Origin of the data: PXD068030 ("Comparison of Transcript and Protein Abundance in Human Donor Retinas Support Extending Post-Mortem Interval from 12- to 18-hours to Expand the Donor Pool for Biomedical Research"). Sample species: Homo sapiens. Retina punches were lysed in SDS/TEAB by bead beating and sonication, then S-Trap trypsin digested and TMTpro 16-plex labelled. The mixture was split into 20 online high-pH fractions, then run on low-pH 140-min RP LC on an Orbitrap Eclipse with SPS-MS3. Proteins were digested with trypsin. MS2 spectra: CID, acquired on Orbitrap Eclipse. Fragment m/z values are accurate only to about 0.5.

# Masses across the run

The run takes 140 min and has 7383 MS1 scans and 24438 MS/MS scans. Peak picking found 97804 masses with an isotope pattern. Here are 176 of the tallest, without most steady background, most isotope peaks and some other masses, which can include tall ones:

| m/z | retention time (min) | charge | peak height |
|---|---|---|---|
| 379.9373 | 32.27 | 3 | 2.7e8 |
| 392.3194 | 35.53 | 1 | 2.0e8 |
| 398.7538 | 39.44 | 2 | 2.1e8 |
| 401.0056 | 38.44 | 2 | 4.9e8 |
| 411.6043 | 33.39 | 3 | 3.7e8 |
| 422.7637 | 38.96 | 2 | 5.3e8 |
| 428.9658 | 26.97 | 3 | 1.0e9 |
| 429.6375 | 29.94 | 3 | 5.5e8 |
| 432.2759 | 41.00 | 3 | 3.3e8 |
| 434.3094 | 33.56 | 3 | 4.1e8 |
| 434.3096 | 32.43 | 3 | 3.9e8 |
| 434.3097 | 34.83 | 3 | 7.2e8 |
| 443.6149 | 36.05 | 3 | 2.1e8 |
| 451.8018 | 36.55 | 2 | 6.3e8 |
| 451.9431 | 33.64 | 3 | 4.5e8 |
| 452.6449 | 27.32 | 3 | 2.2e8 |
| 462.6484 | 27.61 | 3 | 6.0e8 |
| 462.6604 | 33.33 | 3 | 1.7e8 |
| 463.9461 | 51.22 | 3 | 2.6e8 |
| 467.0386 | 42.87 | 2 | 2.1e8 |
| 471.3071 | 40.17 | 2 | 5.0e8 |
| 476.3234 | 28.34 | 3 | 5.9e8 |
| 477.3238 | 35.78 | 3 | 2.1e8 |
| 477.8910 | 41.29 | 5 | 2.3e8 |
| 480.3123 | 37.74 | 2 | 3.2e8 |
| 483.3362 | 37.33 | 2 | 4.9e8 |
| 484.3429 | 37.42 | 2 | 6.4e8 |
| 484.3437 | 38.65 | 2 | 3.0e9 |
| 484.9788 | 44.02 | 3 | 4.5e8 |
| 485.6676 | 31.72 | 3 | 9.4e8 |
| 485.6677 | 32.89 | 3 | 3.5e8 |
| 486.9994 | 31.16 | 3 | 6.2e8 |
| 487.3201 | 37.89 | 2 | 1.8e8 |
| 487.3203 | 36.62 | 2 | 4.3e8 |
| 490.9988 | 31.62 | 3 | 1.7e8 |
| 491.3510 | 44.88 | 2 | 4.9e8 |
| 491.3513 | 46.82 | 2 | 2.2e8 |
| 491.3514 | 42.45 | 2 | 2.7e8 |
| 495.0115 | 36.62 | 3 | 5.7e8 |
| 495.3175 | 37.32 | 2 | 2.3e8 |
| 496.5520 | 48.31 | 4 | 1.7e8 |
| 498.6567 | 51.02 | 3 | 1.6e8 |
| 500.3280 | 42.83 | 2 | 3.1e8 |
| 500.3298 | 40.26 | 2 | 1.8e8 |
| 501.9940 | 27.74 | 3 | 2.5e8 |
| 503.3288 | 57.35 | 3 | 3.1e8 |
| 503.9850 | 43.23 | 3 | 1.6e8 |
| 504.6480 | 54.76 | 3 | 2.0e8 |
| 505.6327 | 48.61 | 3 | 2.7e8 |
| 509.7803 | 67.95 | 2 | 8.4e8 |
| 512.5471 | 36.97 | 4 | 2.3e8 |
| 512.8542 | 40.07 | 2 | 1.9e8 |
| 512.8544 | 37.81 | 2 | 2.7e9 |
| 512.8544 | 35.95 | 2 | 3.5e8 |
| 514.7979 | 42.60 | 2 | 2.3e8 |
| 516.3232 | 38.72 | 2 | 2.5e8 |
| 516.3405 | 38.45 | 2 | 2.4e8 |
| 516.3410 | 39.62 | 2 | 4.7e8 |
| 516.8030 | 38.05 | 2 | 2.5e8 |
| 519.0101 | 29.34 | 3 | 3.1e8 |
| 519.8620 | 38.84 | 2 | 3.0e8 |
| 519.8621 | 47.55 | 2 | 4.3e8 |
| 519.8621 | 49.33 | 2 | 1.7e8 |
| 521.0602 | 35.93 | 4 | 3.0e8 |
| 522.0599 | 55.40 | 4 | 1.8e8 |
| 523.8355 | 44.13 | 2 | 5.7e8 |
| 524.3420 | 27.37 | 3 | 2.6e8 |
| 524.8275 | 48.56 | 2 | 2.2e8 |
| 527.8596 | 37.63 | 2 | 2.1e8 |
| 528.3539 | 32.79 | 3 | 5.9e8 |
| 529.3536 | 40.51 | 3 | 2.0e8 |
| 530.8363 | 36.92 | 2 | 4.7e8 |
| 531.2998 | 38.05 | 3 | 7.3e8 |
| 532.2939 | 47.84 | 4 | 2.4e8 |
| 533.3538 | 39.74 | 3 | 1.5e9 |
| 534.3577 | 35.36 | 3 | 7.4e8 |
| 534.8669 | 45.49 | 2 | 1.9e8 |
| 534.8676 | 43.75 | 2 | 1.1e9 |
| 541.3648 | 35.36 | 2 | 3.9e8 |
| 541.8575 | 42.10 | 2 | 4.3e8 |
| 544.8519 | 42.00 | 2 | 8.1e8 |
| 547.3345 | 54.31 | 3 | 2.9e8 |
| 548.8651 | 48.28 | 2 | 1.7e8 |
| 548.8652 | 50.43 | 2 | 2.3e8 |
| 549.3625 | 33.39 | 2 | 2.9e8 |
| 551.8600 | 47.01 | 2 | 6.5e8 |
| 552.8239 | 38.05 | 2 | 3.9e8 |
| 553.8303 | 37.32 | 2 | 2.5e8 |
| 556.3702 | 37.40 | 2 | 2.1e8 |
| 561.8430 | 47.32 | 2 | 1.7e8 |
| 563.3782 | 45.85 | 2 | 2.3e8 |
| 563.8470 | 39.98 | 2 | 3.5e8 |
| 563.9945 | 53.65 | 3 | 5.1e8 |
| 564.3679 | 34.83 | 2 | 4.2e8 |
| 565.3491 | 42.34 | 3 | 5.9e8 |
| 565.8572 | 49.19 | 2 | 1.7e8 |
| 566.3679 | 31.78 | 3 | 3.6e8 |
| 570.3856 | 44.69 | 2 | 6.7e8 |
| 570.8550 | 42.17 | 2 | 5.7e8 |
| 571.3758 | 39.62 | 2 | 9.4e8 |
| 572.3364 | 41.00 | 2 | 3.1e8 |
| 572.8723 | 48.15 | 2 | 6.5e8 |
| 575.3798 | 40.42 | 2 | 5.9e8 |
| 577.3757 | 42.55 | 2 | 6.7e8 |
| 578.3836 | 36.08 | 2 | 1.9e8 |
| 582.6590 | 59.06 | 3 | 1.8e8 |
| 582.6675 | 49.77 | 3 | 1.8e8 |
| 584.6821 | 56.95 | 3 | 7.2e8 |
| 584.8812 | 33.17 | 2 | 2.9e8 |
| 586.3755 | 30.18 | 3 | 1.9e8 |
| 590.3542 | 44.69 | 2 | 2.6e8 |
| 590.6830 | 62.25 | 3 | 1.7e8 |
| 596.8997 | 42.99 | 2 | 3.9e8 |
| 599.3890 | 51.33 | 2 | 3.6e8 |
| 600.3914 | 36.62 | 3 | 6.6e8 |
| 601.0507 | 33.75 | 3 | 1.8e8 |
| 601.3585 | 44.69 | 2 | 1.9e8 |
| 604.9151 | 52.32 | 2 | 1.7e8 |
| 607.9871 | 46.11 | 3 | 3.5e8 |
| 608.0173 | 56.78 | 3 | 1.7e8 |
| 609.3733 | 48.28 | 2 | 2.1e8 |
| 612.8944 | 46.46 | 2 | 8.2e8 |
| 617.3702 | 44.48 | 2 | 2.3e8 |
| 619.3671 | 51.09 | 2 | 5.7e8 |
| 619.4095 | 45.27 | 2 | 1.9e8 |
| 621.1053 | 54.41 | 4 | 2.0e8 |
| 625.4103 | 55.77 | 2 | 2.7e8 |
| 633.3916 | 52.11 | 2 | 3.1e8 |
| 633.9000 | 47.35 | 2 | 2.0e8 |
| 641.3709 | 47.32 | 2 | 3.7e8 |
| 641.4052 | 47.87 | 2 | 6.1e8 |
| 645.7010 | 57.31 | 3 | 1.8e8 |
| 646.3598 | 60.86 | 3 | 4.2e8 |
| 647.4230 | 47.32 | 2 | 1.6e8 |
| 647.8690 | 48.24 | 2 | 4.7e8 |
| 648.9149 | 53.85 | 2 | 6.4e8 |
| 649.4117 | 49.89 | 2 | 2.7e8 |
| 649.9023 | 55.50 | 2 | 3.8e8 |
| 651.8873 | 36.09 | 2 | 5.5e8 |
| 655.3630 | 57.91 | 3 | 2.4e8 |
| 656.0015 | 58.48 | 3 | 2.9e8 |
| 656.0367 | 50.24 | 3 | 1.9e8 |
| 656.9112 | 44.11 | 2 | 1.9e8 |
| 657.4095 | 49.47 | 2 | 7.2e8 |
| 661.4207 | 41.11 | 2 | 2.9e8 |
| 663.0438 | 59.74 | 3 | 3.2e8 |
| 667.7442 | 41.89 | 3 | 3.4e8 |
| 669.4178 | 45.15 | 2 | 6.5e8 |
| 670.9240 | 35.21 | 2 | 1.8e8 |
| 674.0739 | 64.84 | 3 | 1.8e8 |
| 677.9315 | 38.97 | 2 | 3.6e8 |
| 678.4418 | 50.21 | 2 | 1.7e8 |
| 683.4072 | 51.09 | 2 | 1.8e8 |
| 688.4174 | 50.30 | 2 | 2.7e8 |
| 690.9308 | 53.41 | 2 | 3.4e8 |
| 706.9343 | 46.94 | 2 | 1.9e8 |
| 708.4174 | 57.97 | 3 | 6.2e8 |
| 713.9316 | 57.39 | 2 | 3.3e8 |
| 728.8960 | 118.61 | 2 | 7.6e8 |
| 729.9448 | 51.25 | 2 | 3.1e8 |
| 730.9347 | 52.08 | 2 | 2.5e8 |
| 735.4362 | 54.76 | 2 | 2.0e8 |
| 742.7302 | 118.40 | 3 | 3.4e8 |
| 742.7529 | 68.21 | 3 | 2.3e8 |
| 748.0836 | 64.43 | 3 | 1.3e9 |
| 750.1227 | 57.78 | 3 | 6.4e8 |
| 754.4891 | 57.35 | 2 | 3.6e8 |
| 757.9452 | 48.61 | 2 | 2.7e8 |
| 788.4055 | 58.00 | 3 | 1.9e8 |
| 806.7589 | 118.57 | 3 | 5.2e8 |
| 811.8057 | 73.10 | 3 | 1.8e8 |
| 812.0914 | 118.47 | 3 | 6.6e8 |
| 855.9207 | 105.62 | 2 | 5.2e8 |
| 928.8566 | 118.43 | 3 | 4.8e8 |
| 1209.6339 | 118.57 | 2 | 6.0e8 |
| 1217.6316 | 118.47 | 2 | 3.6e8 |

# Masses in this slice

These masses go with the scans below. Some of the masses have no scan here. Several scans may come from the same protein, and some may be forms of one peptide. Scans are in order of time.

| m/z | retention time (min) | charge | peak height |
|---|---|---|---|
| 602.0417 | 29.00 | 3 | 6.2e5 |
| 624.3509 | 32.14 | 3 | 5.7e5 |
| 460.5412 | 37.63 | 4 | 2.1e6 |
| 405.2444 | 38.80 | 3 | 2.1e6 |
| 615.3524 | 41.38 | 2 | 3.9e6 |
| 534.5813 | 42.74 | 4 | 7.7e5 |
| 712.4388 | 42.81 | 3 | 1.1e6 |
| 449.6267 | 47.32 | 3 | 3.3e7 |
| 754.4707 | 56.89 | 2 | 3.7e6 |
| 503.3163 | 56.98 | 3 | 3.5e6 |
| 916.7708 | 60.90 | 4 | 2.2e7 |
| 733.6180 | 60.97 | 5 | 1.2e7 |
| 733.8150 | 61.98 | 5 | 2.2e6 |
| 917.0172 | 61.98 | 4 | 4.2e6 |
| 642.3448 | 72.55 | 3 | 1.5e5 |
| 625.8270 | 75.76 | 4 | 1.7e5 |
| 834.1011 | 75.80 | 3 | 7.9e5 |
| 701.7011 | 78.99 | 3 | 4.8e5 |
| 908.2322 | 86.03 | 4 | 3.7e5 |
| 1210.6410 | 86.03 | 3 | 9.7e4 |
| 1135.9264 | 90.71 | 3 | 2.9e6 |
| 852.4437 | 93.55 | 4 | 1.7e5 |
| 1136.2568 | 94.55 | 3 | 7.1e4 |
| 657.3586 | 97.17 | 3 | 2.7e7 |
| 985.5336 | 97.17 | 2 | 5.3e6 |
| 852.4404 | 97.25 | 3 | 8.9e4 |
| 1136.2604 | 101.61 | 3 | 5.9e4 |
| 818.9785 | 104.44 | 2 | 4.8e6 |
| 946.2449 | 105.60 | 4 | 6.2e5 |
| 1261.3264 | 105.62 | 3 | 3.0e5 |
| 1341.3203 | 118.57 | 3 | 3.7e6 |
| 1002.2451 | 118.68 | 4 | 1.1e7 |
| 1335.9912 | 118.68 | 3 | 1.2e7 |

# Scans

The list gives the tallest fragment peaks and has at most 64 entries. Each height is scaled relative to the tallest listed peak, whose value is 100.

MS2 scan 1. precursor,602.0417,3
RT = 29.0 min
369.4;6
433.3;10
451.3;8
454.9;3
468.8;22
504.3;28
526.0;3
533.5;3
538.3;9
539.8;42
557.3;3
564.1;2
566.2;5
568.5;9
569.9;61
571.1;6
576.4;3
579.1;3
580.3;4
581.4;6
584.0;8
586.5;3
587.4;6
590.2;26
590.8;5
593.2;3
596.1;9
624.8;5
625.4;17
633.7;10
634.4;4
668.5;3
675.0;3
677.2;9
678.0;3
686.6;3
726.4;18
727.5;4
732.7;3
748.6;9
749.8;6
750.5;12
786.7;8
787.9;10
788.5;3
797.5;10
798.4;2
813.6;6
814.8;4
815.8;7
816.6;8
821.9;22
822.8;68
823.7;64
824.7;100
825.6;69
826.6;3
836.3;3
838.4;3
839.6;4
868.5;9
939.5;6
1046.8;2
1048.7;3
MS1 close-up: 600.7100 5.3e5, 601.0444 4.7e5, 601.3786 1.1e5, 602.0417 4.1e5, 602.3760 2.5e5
Top candidate: [TMTpro]-K[TMTpro]GAAAATSSK[TMTpro] - 99%
From: Leydig cell tumor 10 kDa protein homolog (C19orf53, Q9UNZ5)
What each peak is:
y1	451.3
y2	538.3
y3	625.4
y4	726.4
y5	797.5
y6	868.5
y7	939.5
b4^2+	468.8
b5^2+	504.3
b6^2+	539.8
b8^2+	633.7
b9^2+	677.2
y1-H2O or b3^2+	433.3
p-H2O^3+	596.1
y4 M+1	727.5
y5 M+1	798.4

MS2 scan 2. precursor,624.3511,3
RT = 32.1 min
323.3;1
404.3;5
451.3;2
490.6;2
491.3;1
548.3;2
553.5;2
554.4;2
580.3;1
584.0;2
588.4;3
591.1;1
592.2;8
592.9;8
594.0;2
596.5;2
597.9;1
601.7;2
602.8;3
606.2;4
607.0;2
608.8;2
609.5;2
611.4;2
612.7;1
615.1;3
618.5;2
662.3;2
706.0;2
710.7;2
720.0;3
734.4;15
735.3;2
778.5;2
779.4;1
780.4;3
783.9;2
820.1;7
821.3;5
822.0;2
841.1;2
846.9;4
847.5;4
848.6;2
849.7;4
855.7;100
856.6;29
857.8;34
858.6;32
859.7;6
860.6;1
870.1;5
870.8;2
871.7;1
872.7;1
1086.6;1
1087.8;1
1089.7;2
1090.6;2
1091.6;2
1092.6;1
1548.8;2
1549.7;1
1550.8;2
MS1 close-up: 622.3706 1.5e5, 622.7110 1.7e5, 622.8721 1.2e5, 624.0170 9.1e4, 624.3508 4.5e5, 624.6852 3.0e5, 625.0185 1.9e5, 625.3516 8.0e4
Top candidate: [TMTpro]-C[Carbamidomethyl]EWELLERK[TMTpro] - 65%
From: von Willebrand factor A domain-containing protein 5A (VWA5A, O00534), if the peptide is right
What each peak is:
y4	849.7
b3	780.4
p-H2O^3+	618.5

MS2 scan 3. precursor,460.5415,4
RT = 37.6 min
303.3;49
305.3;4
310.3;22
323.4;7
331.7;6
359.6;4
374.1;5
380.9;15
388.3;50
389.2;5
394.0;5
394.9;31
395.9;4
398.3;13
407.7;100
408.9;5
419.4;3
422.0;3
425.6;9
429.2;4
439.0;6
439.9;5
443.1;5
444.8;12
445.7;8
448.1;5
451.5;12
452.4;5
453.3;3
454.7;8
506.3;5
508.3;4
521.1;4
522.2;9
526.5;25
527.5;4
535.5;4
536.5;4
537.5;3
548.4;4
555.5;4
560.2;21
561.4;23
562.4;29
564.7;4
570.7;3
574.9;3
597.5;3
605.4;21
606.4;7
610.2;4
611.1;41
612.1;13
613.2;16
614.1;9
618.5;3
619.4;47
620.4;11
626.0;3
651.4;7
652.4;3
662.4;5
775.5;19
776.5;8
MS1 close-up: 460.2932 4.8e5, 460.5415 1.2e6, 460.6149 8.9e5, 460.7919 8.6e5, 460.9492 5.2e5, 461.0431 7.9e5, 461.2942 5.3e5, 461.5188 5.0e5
Top candidate: [TMTpro]-FQAHK[TMTpro]PAK[TMTpro] - 99%
From: Leydig cell tumor 10 kDa protein homolog (C19orf53, Q9UNZ5)
What each peak is:
y1	451.5
y2	522.2
y3	619.4
y3^2+	310.3
y4^2+	526.5
b3	651.4
b4^2+	394.9
b5^2+	611.1
b5^3+	407.7
b2-H2O	562.4
y3 M+1	620.4
b3 M+1	652.4

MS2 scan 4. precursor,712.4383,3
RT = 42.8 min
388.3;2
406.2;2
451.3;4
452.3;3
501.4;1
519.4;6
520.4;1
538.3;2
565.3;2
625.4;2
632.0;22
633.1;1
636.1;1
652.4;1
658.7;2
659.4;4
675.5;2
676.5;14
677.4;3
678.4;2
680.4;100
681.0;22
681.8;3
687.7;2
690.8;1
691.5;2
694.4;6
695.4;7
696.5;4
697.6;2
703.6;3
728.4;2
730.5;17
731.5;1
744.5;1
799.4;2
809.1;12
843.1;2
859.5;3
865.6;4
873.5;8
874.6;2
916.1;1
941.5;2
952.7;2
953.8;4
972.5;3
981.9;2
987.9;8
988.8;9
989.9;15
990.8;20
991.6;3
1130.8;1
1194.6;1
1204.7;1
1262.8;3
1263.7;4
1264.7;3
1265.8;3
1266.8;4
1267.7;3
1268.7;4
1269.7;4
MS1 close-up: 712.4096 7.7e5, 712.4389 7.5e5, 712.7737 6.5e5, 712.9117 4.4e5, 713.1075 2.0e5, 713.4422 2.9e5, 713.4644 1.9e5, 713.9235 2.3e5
Top candidate: [TMTpro]-TLPQEPGK[TMTpro]PQK[TMTpro] - 99%
From: Microtubule-associated protein 1A (MAP1A, P78559)
What each peak is:
y1	451.3
y3	676.5
y6	1262.8
y6^2+	632.0
y9^2+	809.1
y10^2+	865.6
b1	406.2
b2	519.4
b5	873.5
b8^2+	730.5
b10^2+	843.1
y3-NH3	659.4
b2 M+1	520.4
y3 M+1	677.4
b5 M+1	874.6

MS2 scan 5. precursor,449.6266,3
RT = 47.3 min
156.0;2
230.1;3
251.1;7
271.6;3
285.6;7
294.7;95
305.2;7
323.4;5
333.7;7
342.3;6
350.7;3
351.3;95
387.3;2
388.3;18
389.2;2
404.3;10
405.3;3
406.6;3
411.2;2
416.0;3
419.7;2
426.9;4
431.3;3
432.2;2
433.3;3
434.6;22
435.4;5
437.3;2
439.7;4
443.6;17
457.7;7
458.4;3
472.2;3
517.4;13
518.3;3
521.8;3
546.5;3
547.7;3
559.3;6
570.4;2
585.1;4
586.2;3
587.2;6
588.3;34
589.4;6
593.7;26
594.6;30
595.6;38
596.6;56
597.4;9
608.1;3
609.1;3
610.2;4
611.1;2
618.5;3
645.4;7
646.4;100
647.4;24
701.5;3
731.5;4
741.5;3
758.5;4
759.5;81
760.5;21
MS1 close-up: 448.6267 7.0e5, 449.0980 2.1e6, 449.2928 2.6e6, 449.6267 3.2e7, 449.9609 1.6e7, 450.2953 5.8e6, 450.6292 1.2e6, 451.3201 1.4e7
Top candidate: [TMTpro]-VIANPPK[TMTpro] - 90%
From: Adiponectin receptor protein 1 (ADIPOR1, Q96A54)
What each peak is:
y3	645.4
y4	759.5
b1	404.3
b2	517.4
b3	588.3
b3^2+	294.7
y1-H2O	433.3
b3-H2O	570.4
p-H2O^3+	443.6
b1 M+1	405.3
b2 M+1	518.3
b3 M+1	589.4
y4 M+1	760.5

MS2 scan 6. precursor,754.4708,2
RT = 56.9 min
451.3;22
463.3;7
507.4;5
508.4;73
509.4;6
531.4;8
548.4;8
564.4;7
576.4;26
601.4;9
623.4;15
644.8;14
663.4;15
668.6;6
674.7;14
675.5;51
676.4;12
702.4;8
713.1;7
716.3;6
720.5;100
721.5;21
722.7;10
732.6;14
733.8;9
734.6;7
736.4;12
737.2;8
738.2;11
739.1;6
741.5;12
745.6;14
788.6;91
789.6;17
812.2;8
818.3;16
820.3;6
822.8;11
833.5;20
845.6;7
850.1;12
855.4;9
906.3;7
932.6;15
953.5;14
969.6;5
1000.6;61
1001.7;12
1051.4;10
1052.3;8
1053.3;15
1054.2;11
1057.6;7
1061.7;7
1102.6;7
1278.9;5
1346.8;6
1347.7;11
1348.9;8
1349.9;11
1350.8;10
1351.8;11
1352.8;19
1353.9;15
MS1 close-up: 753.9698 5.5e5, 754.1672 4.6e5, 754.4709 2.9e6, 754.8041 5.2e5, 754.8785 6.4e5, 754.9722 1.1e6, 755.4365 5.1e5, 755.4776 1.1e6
Top candidate: [TMTpro]-TGIVLPN[Deamidated]GK[TMTpro] - 99%
From: Microtubule-associated protein 1A (MAP1A, P78559)
What each peak is:
y1	451.3
y2	508.4
y3	623.4
y4	720.5
y5	833.5
y6	932.6
y8	1102.6
b2	463.3
b3	576.4
b4	675.5
b5	788.6
b7	1000.6
b8	1057.6
y4-H2O	702.4
a3	548.4
p-H2O^2+	745.6
y2 M+1	509.4
b4 M+1	676.4
y4 M+1	721.5
b5 M+1	789.6
b7 M+1	1001.7

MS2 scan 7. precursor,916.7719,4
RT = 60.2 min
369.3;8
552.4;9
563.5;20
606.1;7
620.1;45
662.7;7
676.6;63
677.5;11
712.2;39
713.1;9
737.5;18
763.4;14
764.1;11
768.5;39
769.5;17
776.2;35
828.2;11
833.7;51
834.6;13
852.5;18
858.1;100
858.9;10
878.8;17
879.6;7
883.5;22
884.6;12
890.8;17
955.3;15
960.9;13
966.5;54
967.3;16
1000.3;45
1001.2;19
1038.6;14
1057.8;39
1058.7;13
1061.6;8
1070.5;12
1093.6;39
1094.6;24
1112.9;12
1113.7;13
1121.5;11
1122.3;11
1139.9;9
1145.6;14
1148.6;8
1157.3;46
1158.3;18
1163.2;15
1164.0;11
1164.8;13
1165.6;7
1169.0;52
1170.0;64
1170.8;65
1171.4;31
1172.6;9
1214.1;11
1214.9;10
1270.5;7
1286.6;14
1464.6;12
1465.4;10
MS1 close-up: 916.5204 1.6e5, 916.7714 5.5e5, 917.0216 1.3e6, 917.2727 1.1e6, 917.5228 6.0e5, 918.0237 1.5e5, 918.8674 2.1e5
Top candidate: [TMTpro]-K[TMTpro]PYQLIAQDNETEK[TMTpro]PIDSETK[TMTpro] - 99%
From: Excitatory amino acid transporter 1 (SLC1A3, P43003)
What each peak is:
y2	552.4
y4	768.5
y5	883.5
y7	1093.6
y8^2+	763.4
y9^2+	828.2
y10^2+	878.8
y12^2+	1000.3
y13^2+	1057.8
y14^2+	1121.5
y15^2+	1157.3
y16^2+	1214.1
y17^2+	1270.5
y20^2+	1464.6
b1	737.5
b1^2+	369.3
b4^2+	563.5
b5^2+	620.1
b6^2+	676.6
b7^2+	712.2
b8^2+	776.2
b9^2+	833.7
b10^2+	890.8
b11^2+	955.3
b13^2+	1070.5
b14^2+	1286.6
b14^3+	858.1
b17^3+	966.5
b19^3+	1038.6
y4 M+1	769.5
y5 M+1	884.6
y7 M+1	1094.6

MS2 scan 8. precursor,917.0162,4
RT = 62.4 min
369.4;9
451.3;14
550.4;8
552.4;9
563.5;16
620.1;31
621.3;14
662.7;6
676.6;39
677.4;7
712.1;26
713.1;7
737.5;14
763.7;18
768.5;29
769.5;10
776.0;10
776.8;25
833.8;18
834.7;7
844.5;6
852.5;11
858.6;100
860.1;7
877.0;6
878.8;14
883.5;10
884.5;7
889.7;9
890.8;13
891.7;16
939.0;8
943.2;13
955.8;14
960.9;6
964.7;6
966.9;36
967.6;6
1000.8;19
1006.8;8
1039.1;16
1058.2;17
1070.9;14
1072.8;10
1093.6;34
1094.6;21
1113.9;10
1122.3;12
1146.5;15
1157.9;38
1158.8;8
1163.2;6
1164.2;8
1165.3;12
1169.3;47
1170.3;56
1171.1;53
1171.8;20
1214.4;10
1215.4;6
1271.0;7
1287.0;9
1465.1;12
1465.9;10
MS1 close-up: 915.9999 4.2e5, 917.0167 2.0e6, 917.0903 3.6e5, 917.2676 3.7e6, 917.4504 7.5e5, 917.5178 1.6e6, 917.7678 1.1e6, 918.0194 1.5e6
Compared with scan 7, the neutral mass is about 0.98 Da heavier. The peaks in common include scan 7's y5, y7, y8^2+, y10^2+, y13^2+, y16^2+, y17^2+ and y20^2+.
Top candidate: [TMTpro]-K[TMTpro]PYQLIAQDN[Deamidated]ETEK[TMTpro]PIDSETK[TMTpro] - 98%
From: Excitatory amino acid transporter 1 (SLC1A3, P43003)
What each peak is:
y1	451.3
y2	552.4
y4	768.5
y5	883.5
y7	1093.6
y8^2+	763.7
y10^2+	878.8
y11^2+	943.2
y12^2+	1000.8
y13^2+	1058.2
y14^2+	1122.3
y15^2+	1157.9
y16^2+	1214.4
y17^2+	1271.0
y20^2+	1465.1
b1	737.5
b1^2+	369.4
b4^2+	563.5
b5^2+	620.1
b6^2+	676.6
b7^2+	712.1
b8^2+	776.0
b9^2+	833.8
b11^2+	955.8
b13^2+	1070.9
b14^2+	1287.0
b14^3+	858.6
b17^3+	966.9
y4 M+1	769.5
y5 M+1	884.5
y7 M+1	1094.6

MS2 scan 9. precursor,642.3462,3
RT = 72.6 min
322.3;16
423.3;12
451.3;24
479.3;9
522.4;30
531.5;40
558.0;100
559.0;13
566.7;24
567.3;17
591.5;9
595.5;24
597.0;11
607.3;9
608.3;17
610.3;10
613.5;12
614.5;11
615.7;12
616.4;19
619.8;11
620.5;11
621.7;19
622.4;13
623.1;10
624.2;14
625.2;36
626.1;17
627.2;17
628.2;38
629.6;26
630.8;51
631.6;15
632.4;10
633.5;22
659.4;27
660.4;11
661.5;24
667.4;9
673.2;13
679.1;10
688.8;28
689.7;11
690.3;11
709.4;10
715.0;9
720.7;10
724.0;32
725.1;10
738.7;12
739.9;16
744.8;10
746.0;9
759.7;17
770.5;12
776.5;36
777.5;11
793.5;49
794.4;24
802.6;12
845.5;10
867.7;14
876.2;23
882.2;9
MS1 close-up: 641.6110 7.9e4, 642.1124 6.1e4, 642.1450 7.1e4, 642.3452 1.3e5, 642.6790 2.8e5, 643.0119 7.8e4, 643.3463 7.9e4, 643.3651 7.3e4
Top candidate: [TMTpro]-LQIWDTAGQER[Deamidated]FR - 55% or [TMTpro]-LQLWDTAGQER[Deamidated]FR - 30%
From: Ras-related protein Rab-14 (RAB14, P61106) (or a close relative)
What each peak is (best match):
y2	322.3
y3	479.3
y4	608.3
y6	793.5
y11^2+	690.3
b4	845.5
b6^2+	531.5
b8^2+	595.5
b10^2+	724.0
b11^2+	802.6
b12^2+	876.2
b6-H2O^2+	522.4
b7-H2O^2+	558.0
b3 or b9^2+	659.4
y6 M+1	794.4

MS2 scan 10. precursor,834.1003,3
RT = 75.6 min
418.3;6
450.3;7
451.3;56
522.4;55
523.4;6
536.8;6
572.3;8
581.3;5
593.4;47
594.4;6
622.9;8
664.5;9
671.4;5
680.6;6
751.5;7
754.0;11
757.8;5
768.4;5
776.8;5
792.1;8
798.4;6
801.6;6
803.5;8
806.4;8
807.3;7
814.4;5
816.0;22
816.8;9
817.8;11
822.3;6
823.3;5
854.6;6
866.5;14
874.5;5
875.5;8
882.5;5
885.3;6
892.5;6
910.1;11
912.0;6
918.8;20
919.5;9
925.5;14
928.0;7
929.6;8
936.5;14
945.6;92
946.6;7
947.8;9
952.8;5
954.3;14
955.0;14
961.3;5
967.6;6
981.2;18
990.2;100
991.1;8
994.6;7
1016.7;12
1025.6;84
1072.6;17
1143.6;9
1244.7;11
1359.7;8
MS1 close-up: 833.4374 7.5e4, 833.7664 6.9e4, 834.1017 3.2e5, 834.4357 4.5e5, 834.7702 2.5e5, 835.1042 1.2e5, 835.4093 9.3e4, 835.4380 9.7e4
Top candidate: [TMTpro]-LYGSEAFATDFQDSAAAK[TMTpro] - 99%
From: Alpha-1-antichymotrypsin (SERPINA3, P01011)
What each peak is:
y1	451.3
y2	522.4
y3	593.4
y4	664.5
y5	751.5
y6	866.5
y7	994.6
b1	418.3
b2	581.3
b5	854.6
b6	925.5
b7	1072.6
b8	1143.6
b9	1244.7
b9^2+	622.9
b10	1359.7
b10^2+	680.6
b11^2+	754.0
b12^2+	817.8
b13^2+	875.5
b14^2+	918.8
b15^2+	954.3
b16^2+	990.2
b17^2+	1025.6
b14-H2O^2+	910.1
b15-H2O^2+	945.6
b16-H2O^2+	981.2
b17-H2O^2+	1016.7
y2 M+1	523.4
y3 M+1	594.4

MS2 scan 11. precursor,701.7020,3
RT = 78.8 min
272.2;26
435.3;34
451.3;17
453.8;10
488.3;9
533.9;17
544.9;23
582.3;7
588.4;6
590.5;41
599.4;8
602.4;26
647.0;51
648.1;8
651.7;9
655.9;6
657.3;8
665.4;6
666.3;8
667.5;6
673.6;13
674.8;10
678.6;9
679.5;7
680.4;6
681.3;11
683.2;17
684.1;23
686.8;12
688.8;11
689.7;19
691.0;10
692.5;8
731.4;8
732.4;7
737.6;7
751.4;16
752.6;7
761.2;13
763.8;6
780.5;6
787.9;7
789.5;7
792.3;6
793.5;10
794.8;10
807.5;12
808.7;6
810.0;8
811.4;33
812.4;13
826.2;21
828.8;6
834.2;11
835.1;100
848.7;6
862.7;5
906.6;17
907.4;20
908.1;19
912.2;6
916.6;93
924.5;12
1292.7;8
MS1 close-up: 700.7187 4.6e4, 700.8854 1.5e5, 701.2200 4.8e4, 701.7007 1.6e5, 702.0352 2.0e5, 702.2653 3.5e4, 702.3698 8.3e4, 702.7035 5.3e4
Top candidate: [TMTpro]-SGTASVVC[Carbamidomethyl]LLNN[Deamidated]FYPR - 25% or [TMTpro]-SGTASVVC[Carbamidomethyl]LLN[Deamidated]NFYPR - 15%
From: Immunoglobulin kappa constant (IGKC, P01834) (or a close relative), if the peptide is right
What each peak is (best match):
y2	272.2
y3	435.3
y4	582.3
y6	811.4
y7	924.5
y9^2+	599.4
b6	807.5
b7	906.6
b8^2+	533.9
b9^2+	590.5
b10	1292.7
b10^2+	647.0
b13^2+	835.1
b14^2+	916.6
y6-H2O	793.5
b6-H2O	789.5
b13-H2O^2+	826.2
y7-NH3 or b14-H2O^2+	907.4
y6 M+1	812.4

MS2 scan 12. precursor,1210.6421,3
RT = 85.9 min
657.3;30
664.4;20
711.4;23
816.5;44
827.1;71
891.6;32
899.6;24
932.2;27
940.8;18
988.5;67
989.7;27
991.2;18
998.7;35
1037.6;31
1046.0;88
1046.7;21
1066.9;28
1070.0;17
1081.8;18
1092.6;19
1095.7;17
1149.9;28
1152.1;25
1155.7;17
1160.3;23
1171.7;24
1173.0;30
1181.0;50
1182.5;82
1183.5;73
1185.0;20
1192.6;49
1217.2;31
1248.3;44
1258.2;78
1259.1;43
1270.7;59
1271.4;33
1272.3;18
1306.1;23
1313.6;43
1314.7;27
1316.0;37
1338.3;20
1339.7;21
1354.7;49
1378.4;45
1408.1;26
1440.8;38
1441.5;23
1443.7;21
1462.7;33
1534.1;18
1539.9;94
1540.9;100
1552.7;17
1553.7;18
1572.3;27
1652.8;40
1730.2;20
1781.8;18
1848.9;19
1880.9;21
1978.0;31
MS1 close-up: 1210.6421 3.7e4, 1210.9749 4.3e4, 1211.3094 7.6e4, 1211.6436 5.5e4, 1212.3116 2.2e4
Top candidate: [TMTpro]-YASIC[Carbamidomethyl]QQN[Deamidated]GIVPIVEPEILPDGDHDLK[TMTpro] - 95%
From: Fructose-bisphosphate aldolase C (ALDOC, P09972) (or a close relative)
What each peak is:
y4	816.5
y6	988.5
y9	1313.6
y9^2+	657.3
y12	1652.8
y12^2+	827.1
y13	1781.8
y13^2+	891.6
y14	1880.9
y16^2+	1046.0
y17^2+	1095.7
y18^2+	1152.1
y19^2+	1181.0
b5	899.6
b7	1155.7
b8	1270.7
b9^2+	664.4
b10	1440.8
b11	1539.9
b14	1848.9
b15	1978.0
b23^2+	1408.1
b25^2+	1534.1
y14-H2O^2+	932.2
y19-H2O^2+	1171.7
a4	711.4
y9 M+1	1314.7
b11 M+1	1540.9

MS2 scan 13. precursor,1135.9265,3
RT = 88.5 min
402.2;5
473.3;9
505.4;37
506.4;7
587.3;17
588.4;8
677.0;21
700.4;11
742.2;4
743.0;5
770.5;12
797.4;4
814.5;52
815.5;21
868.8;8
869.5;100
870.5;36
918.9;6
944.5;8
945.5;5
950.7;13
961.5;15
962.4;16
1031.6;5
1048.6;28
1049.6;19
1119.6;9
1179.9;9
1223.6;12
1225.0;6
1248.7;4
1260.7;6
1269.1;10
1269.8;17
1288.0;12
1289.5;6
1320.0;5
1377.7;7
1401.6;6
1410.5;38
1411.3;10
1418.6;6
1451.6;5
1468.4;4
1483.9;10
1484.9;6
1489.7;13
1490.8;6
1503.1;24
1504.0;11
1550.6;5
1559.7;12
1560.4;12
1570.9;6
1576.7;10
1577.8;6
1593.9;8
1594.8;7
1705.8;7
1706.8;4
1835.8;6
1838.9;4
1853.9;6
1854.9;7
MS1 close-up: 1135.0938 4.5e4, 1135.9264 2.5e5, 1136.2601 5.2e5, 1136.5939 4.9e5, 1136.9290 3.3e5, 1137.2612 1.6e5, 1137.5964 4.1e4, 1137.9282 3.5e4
Top candidate: [TMTpro]-TVPPAVPGVTFLSGGQSEEEASFNLNAINR - 99%
From: Fructose-bisphosphate aldolase C (ALDOC, P09972)
What each peak is:
y3	402.2
y4	473.3
y5	587.3
y6	700.4
y7	814.5
y8	961.5
y9	1048.6
y10	1119.6
y11	1248.7
y12	1377.7
y17	1835.8
y17^2+	918.9
y18^2+	962.4
y24^2+	1269.1
b2	505.4
b5	770.5
b6	869.5
b12	1483.9
b13	1570.9
b17^2+	950.7
b21^2+	1179.9
b25^2+	1410.5
b27^2+	1503.1
b28^2+	1559.7
y8-NH3	944.5
y9-NH3	1031.6
y13-NH3	1489.7
y14-NH3	1576.7
b22^2+ or b10	1223.6
b2 M+1	506.4
y5 M+1	588.4
y7 M+1	815.5
b6 M+1	870.5
y8-NH3 M+1	945.5
y9 M+1	1049.6
b12 M+1	1484.9
y13-NH3 M+1	1490.8
y14-NH3 M+1	1577.8

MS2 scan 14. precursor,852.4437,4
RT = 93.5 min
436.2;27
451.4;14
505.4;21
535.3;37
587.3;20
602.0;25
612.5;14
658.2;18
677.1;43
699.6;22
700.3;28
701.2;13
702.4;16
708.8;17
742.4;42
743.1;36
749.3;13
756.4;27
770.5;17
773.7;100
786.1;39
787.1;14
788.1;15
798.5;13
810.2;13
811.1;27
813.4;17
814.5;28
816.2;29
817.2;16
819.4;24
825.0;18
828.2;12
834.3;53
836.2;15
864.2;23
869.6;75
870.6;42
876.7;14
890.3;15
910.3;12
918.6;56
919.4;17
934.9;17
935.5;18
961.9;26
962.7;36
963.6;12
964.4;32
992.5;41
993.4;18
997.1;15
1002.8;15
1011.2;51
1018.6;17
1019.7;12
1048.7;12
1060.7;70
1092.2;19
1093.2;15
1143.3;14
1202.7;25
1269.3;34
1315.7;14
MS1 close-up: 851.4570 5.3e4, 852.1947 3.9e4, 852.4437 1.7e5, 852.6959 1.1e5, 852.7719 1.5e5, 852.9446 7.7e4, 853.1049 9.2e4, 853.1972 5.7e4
Top candidate: [TMTpro]-TVPPAVPGVTFLSGGQSEEEASFN[Deamidated]LNAINR - 35% or [TMTpro]-TVPPAVPGVTFLSGGQ[Deamidated]SEEEASFNLNAINR - 20% or [TMTpro]-TVPPAVPGVTFLSGGQSEEEASFNLNAINR at M+1 - 10%
From: Fructose-bisphosphate aldolase C (ALDOC, P09972), if the peptide is right
What each peak is (best match):
y5	587.3
y6	700.3
y16^2+	890.3
y17^2+	918.6
y21^2+	1143.3
y24^2+	1269.3
b2	505.4
b5	770.5
b6	869.6
y18^2+ or y8	962.7
y6 M+1	701.2
b6 M+1	870.6

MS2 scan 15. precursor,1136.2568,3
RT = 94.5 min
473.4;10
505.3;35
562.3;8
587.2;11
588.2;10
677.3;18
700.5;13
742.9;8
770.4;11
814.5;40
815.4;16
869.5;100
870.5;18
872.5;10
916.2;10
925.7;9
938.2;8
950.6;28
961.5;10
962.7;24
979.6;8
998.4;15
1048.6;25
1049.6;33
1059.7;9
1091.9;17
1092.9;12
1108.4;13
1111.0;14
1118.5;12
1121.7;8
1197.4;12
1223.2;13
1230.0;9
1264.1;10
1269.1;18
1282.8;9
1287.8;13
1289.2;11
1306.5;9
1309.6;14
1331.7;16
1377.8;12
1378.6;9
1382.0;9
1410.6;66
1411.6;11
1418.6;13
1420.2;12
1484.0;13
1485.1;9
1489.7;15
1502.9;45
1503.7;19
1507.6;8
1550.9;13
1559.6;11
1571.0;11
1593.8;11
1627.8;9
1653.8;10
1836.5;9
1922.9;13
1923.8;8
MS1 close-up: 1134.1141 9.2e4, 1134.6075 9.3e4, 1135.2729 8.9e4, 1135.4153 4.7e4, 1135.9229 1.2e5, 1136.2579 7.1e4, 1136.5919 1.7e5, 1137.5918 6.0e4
Top candidate: [TMTpro]-TVPPAVPGVTFLSGGQSEEEASFNLNAINR at M+1 - 60% or [TMTpro]-TVPPAVPGVTFLSGGQSEEEASFN[Deamidated]LNAINR - 20%
From: Fructose-bisphosphate aldolase C (ALDOC, P09972), if the peptide is right
What each peak is (best match):
y4	473.4
y5	587.2
y6	700.5
y7	814.5
y8	961.5
y9	1048.6
y12	1377.8
y14	1593.8
y18	1922.9
y20^2+	1091.9
y24^2+	1269.1
b2	505.3
b5	770.4
b6	869.5
b12	1484.0
b13	1571.0
b14	1627.8
b17^2+	950.6
b22^2+	1223.2
b25^2+	1410.6
b27^2+	1502.9
b28^2+	1559.6
y13-NH3	1489.7
b23-H2O^2+	1287.8
y7 M+1	815.4
b6 M+1	870.5
y12 M+1	1378.6
b12 M+1	1485.1
y18 M+1	1923.8

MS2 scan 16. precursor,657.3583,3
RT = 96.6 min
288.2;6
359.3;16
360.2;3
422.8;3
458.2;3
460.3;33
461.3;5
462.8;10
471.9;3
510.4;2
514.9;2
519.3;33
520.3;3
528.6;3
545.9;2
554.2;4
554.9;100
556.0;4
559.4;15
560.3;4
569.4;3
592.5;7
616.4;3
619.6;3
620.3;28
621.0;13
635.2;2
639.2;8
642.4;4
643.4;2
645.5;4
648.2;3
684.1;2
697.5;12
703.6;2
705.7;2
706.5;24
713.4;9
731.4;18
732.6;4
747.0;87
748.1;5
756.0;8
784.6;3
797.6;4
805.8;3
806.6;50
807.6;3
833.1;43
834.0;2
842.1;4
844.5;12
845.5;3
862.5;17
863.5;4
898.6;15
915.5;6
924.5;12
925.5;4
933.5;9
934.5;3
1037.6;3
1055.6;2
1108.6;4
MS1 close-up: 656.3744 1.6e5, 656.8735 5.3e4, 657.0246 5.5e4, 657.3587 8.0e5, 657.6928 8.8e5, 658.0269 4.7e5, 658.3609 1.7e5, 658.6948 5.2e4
Top candidate: [TMTpro]-YTPEEIAMATVTALR - 99%
From: Fructose-bisphosphate aldolase C (ALDOC, P09972)
What each peak is:
y2	288.2
y3	359.3
y4	460.3
y5	559.4
y7	731.4
y8	862.5
y9	933.5
b2	569.4
b5	924.5
b5^2+	462.8
b6	1037.6
b6^2+	519.3
b7	1108.6
b7^2+	554.9
b8^2+	620.3
b10^2+	706.5
b11^2+	756.0
b12^2+	806.6
b13^2+	842.1
b14^2+	898.6
y6-H2O	642.4
y7-H2O	713.4
y8-H2O	844.5
y9-H2O	915.5
b7-H2O^2+	545.9
b10-H2O^2+	697.5
b11-H2O^2+	747.0
b13-H2O^2+	833.1
y3 M+1	360.2
y4 M+1	461.3
y5 M+1	560.3
y7 M+1	732.6
y8 M+1	863.5
b5 M+1	925.5
y9 M+1	934.5

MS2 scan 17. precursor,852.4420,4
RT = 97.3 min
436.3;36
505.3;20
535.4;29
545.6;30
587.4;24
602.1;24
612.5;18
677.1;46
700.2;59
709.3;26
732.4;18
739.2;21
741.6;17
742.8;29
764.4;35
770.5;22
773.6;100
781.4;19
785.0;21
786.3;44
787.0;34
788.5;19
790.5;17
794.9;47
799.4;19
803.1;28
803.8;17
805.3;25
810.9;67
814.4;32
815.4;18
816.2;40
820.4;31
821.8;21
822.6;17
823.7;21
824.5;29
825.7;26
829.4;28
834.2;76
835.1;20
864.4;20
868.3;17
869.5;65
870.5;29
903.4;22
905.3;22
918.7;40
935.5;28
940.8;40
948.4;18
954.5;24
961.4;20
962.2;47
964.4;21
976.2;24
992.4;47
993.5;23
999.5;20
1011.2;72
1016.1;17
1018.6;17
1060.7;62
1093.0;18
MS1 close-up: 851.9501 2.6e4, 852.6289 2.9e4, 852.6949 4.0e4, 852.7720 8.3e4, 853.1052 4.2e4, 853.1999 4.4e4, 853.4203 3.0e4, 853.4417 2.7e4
Against scan 13, the neutral mass is about 0.98 Da heavier. Shared peaks include that scan's b2, b5, b6, y6 and y17^2+.
Top candidate: [TMTpro]-TVPPAVPGVTFLSGGQSEEEASFN[Deamidated]LNAINR - 65% or [TMTpro]-TVPPAVPGVTFLSGGQ[Deamidated]SEEEASFNLNAINR - 5%
From: Fructose-bisphosphate aldolase C (ALDOC, P09972), if the peptide is right
What each peak is (best match):
y6	700.2
y17^2+	918.7
b2	505.3
b3	602.1
b5	770.5
b6	869.5
b7-H2O	948.4
y8 or y18^2+	962.2
b6 M+1	870.5

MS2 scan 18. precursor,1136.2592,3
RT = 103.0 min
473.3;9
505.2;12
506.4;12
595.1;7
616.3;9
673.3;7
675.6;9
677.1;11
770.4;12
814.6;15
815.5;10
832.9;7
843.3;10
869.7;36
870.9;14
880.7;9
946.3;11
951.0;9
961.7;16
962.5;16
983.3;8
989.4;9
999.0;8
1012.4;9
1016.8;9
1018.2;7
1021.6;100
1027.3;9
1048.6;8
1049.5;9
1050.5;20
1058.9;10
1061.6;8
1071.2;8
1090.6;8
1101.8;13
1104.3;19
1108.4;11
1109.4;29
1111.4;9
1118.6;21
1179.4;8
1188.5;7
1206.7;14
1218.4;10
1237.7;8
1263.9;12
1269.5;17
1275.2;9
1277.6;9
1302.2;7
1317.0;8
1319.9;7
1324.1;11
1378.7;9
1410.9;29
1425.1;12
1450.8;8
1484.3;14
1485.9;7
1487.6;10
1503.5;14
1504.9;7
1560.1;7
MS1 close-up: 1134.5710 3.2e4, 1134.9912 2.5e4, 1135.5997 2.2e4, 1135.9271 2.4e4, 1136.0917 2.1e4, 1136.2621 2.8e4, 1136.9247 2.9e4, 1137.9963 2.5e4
Top candidate: [TMTpro]-TVPPAVPGVTFLSGGQSEEEASFNLNAINR at M+1 - 30% or [TMTpro]-TVPPAVPGVTFLSGGQSEEEASFNLN[Deamidated]AINR - 25% or [TMTpro]-TVPPAVPGVTFLSGGQSEEEASFN[Deamidated]LNAINR - 25%
From: Fructose-bisphosphate aldolase C (ALDOC, P09972), if the peptide is right
What each peak is (best match):
y4	473.3
y7	814.6
y8	961.7
y9	1048.6
y24^2+	1269.5
b5	770.4
b6	869.7
b15^2+	843.3
b17^2+	951.0

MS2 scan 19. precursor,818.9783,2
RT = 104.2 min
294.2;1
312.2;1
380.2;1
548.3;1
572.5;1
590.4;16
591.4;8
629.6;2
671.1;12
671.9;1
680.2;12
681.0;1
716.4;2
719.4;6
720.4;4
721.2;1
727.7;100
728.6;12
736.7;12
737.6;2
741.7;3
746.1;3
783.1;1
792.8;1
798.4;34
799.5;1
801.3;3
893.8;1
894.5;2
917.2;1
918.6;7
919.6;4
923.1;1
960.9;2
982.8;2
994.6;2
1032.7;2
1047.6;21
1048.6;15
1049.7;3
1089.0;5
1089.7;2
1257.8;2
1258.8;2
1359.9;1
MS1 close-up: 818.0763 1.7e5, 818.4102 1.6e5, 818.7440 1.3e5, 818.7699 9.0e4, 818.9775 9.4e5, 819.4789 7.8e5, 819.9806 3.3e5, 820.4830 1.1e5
Top candidate: [TMTpro]-VVSNTIEPLTLF - 60%
From: Microtubule-associated protein 1A (MAP1A, P78559), if the peptide is right
What each peak is:
y6	719.4
b6	918.6
b9	1257.8
y5 or b3	590.4
y9 or b7	1047.6
y6 M+1	720.4
b6 M+1	919.6

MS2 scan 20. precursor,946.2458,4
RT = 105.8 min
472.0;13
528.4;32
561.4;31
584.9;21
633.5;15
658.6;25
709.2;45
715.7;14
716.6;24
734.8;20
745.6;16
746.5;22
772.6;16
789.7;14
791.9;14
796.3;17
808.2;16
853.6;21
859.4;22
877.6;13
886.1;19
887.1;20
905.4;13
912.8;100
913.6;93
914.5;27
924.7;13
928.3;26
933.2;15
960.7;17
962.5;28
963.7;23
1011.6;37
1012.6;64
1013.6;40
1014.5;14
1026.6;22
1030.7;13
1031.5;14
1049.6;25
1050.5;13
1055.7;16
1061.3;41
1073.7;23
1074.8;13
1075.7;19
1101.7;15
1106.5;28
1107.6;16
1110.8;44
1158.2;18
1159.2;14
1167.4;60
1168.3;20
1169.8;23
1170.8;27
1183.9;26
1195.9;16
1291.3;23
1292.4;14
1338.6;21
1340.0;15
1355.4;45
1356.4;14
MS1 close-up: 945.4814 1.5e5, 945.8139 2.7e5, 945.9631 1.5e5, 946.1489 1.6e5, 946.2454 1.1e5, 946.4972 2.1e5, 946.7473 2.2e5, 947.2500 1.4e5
Top candidate: [TMTpro]-EAQLLTLQNTSEFDILVIGGGATGSGC[Carbamidomethyl]ALDAVTR - 90%
From: Glycerol-3-phosphate dehydrogenase, mitochondrial (GPD2, P43304)
What each peak is:
y5	561.4
y7	745.6
y8	905.4
y9	962.5
y10	1049.6
y11	1106.5
y22^2+	1075.7
y24^2+	1183.9
y26^2+	1291.3
y27^2+	1355.4
b3	633.5
b4	746.5
b6	960.7
b7	1073.7
b10^2+	709.2
b16^2+	1061.3
b17^2+	1110.8
b18^2+	1167.4
b19^2+	1195.9
y10-H2O	1031.5
b7-H2O	1055.7
y10 M+1	1050.5
b7 M+1	1074.8
y11 M+1	1107.6

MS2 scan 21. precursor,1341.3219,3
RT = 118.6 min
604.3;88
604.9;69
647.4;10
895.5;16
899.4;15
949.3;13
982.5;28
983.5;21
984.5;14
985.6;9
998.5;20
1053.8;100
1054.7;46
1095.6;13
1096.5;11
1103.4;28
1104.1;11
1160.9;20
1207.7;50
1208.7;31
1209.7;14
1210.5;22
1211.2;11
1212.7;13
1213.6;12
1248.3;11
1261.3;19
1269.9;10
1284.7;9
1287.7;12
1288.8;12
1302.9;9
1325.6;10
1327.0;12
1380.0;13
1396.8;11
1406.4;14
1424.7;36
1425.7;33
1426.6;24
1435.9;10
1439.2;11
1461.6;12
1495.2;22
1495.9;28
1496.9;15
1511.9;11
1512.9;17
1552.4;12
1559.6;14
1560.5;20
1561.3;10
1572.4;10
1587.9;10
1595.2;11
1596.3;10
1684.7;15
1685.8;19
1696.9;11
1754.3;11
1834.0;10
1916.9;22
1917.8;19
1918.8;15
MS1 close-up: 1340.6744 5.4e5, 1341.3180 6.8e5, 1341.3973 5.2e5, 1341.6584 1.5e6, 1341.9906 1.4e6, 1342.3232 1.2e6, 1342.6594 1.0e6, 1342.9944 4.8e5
Top candidate: [Acetyl]-M[Oxidation]DGVAEFSEYVSETVDVPSPFDLLEPPTSGGFLK[TMTpro] - 60%
From: Microtubule-associated protein 1A (MAP1A, P78559), if the peptide is right
What each peak is:
y9	1207.7
y9^2+	604.3
y17^2+	1053.8
y18^2+	1103.4
y19^2+	1160.9
y20^2+	1210.5
y22^2+	1325.6
b8	895.5
b17	1916.9
b15-H2O	1684.7
b18-H2O^2+	998.5
y9 M+1	1208.7
b17 M+1	1917.8

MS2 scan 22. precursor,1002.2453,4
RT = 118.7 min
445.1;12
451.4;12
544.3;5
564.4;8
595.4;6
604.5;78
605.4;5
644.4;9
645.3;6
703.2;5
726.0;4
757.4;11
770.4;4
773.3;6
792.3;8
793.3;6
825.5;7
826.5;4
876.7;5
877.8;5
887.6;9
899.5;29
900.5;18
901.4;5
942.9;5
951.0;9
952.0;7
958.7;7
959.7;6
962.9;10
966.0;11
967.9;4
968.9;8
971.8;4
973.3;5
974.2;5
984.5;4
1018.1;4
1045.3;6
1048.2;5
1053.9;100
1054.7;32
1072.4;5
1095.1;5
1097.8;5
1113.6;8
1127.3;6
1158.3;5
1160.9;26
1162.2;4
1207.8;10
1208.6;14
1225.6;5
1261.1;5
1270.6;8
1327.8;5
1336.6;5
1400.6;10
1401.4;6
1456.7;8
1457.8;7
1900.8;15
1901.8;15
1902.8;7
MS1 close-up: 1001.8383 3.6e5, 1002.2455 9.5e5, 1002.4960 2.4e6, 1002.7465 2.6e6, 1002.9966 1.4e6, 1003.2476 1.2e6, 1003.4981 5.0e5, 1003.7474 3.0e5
Top candidate: [Acetyl]-MDGVAEFSEYVSETVDVPSPFDLLEPPTSGGFLK[TMTpro] - 90%
From: Microtubule-associated protein 1A (MAP1A, P78559)
What each peak is:
y1	451.4
y2	564.4
y5	825.5
y9	1207.8
y9^2+	604.5
y17^2+	1053.9
y19^2+	1160.9
b4	445.1
b7	792.3
b11	1270.6
b17	1900.8
b17^2+	951.0
b25^2+	1400.6
y5 M+1	826.5
b17 M+1	1901.8

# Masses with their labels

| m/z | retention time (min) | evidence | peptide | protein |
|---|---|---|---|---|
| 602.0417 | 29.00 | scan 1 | [TMTpro]-K[TMTpro]GAAAATSSK[TMTpro] | C19orf53 |
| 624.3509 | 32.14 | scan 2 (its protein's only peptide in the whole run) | [TMTpro]-C[Carbamidomethyl]EWELLERK[TMTpro] (uncertain) | VWA5A, if the peptide is right (rests on one peptide) |
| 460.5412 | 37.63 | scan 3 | [TMTpro]-FQAHK[TMTpro]PAK[TMTpro] | C19orf53 |
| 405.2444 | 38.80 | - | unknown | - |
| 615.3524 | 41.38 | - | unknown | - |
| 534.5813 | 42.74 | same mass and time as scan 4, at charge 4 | [TMTpro]-TLPQEPGK[TMTpro]PQK[TMTpro] | MAP1A |
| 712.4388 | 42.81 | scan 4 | [TMTpro]-TLPQEPGK[TMTpro]PQK[TMTpro] | MAP1A |
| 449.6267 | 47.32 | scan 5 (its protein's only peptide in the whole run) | [TMTpro]-VIANPPK[TMTpro] | ADIPOR1 (rests on one peptide) |
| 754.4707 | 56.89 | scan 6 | [TMTpro]-TGIVLPN[Deamidated]GK[TMTpro] | MAP1A |
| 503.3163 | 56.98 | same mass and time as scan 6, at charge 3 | [TMTpro]-TGIVLPN[Deamidated]GK[TMTpro] | MAP1A |
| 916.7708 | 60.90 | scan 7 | [TMTpro]-K[TMTpro]PYQLIAQDNETEK[TMTpro]PIDSETK[TMTpro] | SLC1A3 |
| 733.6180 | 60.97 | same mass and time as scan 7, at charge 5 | [TMTpro]-K[TMTpro]PYQLIAQDNETEK[TMTpro]PIDSETK[TMTpro] | SLC1A3 |
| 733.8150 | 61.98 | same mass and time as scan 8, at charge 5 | [TMTpro]-K[TMTpro]PYQLIAQDN[Deamidated]ETEK[TMTpro]PIDSETK[TMTpro] | SLC1A3 |
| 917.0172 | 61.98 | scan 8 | [TMTpro]-K[TMTpro]PYQLIAQDN[Deamidated]ETEK[TMTpro]PIDSETK[TMTpro] | SLC1A3 |
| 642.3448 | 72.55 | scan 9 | [TMTpro]-LQIWDTAGQER[Deamidated]FR (I or L uncertain) | RAB14 (or a close relative) |
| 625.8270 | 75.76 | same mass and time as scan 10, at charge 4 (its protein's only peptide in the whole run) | [TMTpro]-LYGSEAFATDFQDSAAAK[TMTpro] | SERPINA3 (rests on one peptide) |
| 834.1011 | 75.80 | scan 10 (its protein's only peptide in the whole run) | [TMTpro]-LYGSEAFATDFQDSAAAK[TMTpro] | SERPINA3 (rests on one peptide) |
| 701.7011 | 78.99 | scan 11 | [TMTpro]-SGTASVVC[Carbamidomethyl]LLNN[Deamidated]FYPR (only a guess) | IGKC (or a close relative), if the peptide is right |
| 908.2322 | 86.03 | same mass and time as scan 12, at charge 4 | [TMTpro]-YASIC[Carbamidomethyl]QQN[Deamidated]GIVPIVEPEILPDGDHDLK[TMTpro] | ALDOC (or a close relative) |
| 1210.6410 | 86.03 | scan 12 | [TMTpro]-YASIC[Carbamidomethyl]QQN[Deamidated]GIVPIVEPEILPDGDHDLK[TMTpro] | ALDOC (or a close relative) |
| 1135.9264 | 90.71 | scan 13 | [TMTpro]-TVPPAVPGVTFLSGGQSEEEASFNLNAINR | ALDOC |
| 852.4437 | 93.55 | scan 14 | [TMTpro]-TVPPAVPGVTFLSGGQSEEEASFN[Deamidated]LNAINR (only a guess) | ALDOC, if the peptide is right |
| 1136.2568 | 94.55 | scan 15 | [TMTpro]-TVPPAVPGVTFLSGGQSEEEASFNLNAINR at M+1 (uncertain) | ALDOC, if the peptide is right |
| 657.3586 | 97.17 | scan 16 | [TMTpro]-YTPEEIAMATVTALR | ALDOC |
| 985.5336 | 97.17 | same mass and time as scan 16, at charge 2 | [TMTpro]-YTPEEIAMATVTALR | ALDOC |
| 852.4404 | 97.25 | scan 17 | [TMTpro]-TVPPAVPGVTFLSGGQSEEEASFN[Deamidated]LNAINR (uncertain) | ALDOC, if the peptide is right |
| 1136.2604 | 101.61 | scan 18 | [TMTpro]-TVPPAVPGVTFLSGGQSEEEASFNLNAINR at M+1 (only a guess) | ALDOC, if the peptide is right |
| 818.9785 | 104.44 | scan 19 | [TMTpro]-VVSNTIEPLTLF (uncertain) | MAP1A, if the peptide is right |
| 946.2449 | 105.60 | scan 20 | [TMTpro]-EAQLLTLQNTSEFDILVIGGGATGSGC[Carbamidomethyl]ALDAVTR | GPD2 |
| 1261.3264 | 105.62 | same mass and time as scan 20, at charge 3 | [TMTpro]-EAQLLTLQNTSEFDILVIGGGATGSGC[Carbamidomethyl]ALDAVTR | GPD2 |
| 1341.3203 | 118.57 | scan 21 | [Acetyl]-M[Oxidation]DGVAEFSEYVSETVDVPSPFDLLEPPTSGGFLK[TMTpro] (uncertain) | MAP1A, if the peptide is right |
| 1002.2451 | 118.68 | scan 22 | [Acetyl]-MDGVAEFSEYVSETVDVPSPFDLLEPPTSGGFLK[TMTpro] | MAP1A |
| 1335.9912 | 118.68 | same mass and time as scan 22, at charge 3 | [Acetyl]-MDGVAEFSEYVSETVDVPSPFDLLEPPTSGGFLK[TMTpro] | MAP1A |

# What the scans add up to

- Scans 1 and 3: 2 peptides of Leydig cell tumor 10 kDa protein homolog (C19orf53, Q9UNZ5). These scans cover residues 8-15 and 87-96 of its 99 residues.
- Scans 4, 6 and 22: 3 peptides of Microtubule-associated protein 1A (MAP1A, P78559). These scans cover residues 1-34, 227-235 and 1124-1134 of its 2803 residues. Scans 19 and 21 may belong here too.
- Scans 12, 13 and 16: 3 peptides of Fructose-bisphosphate aldolase C (ALDOC, P09972). These scans cover residues 174-200, 244-258 and 260-289 of its 364 residues. 1 of the peptides could also come from a close relative. Scans 14, 15, 17 and 18 may belong here too.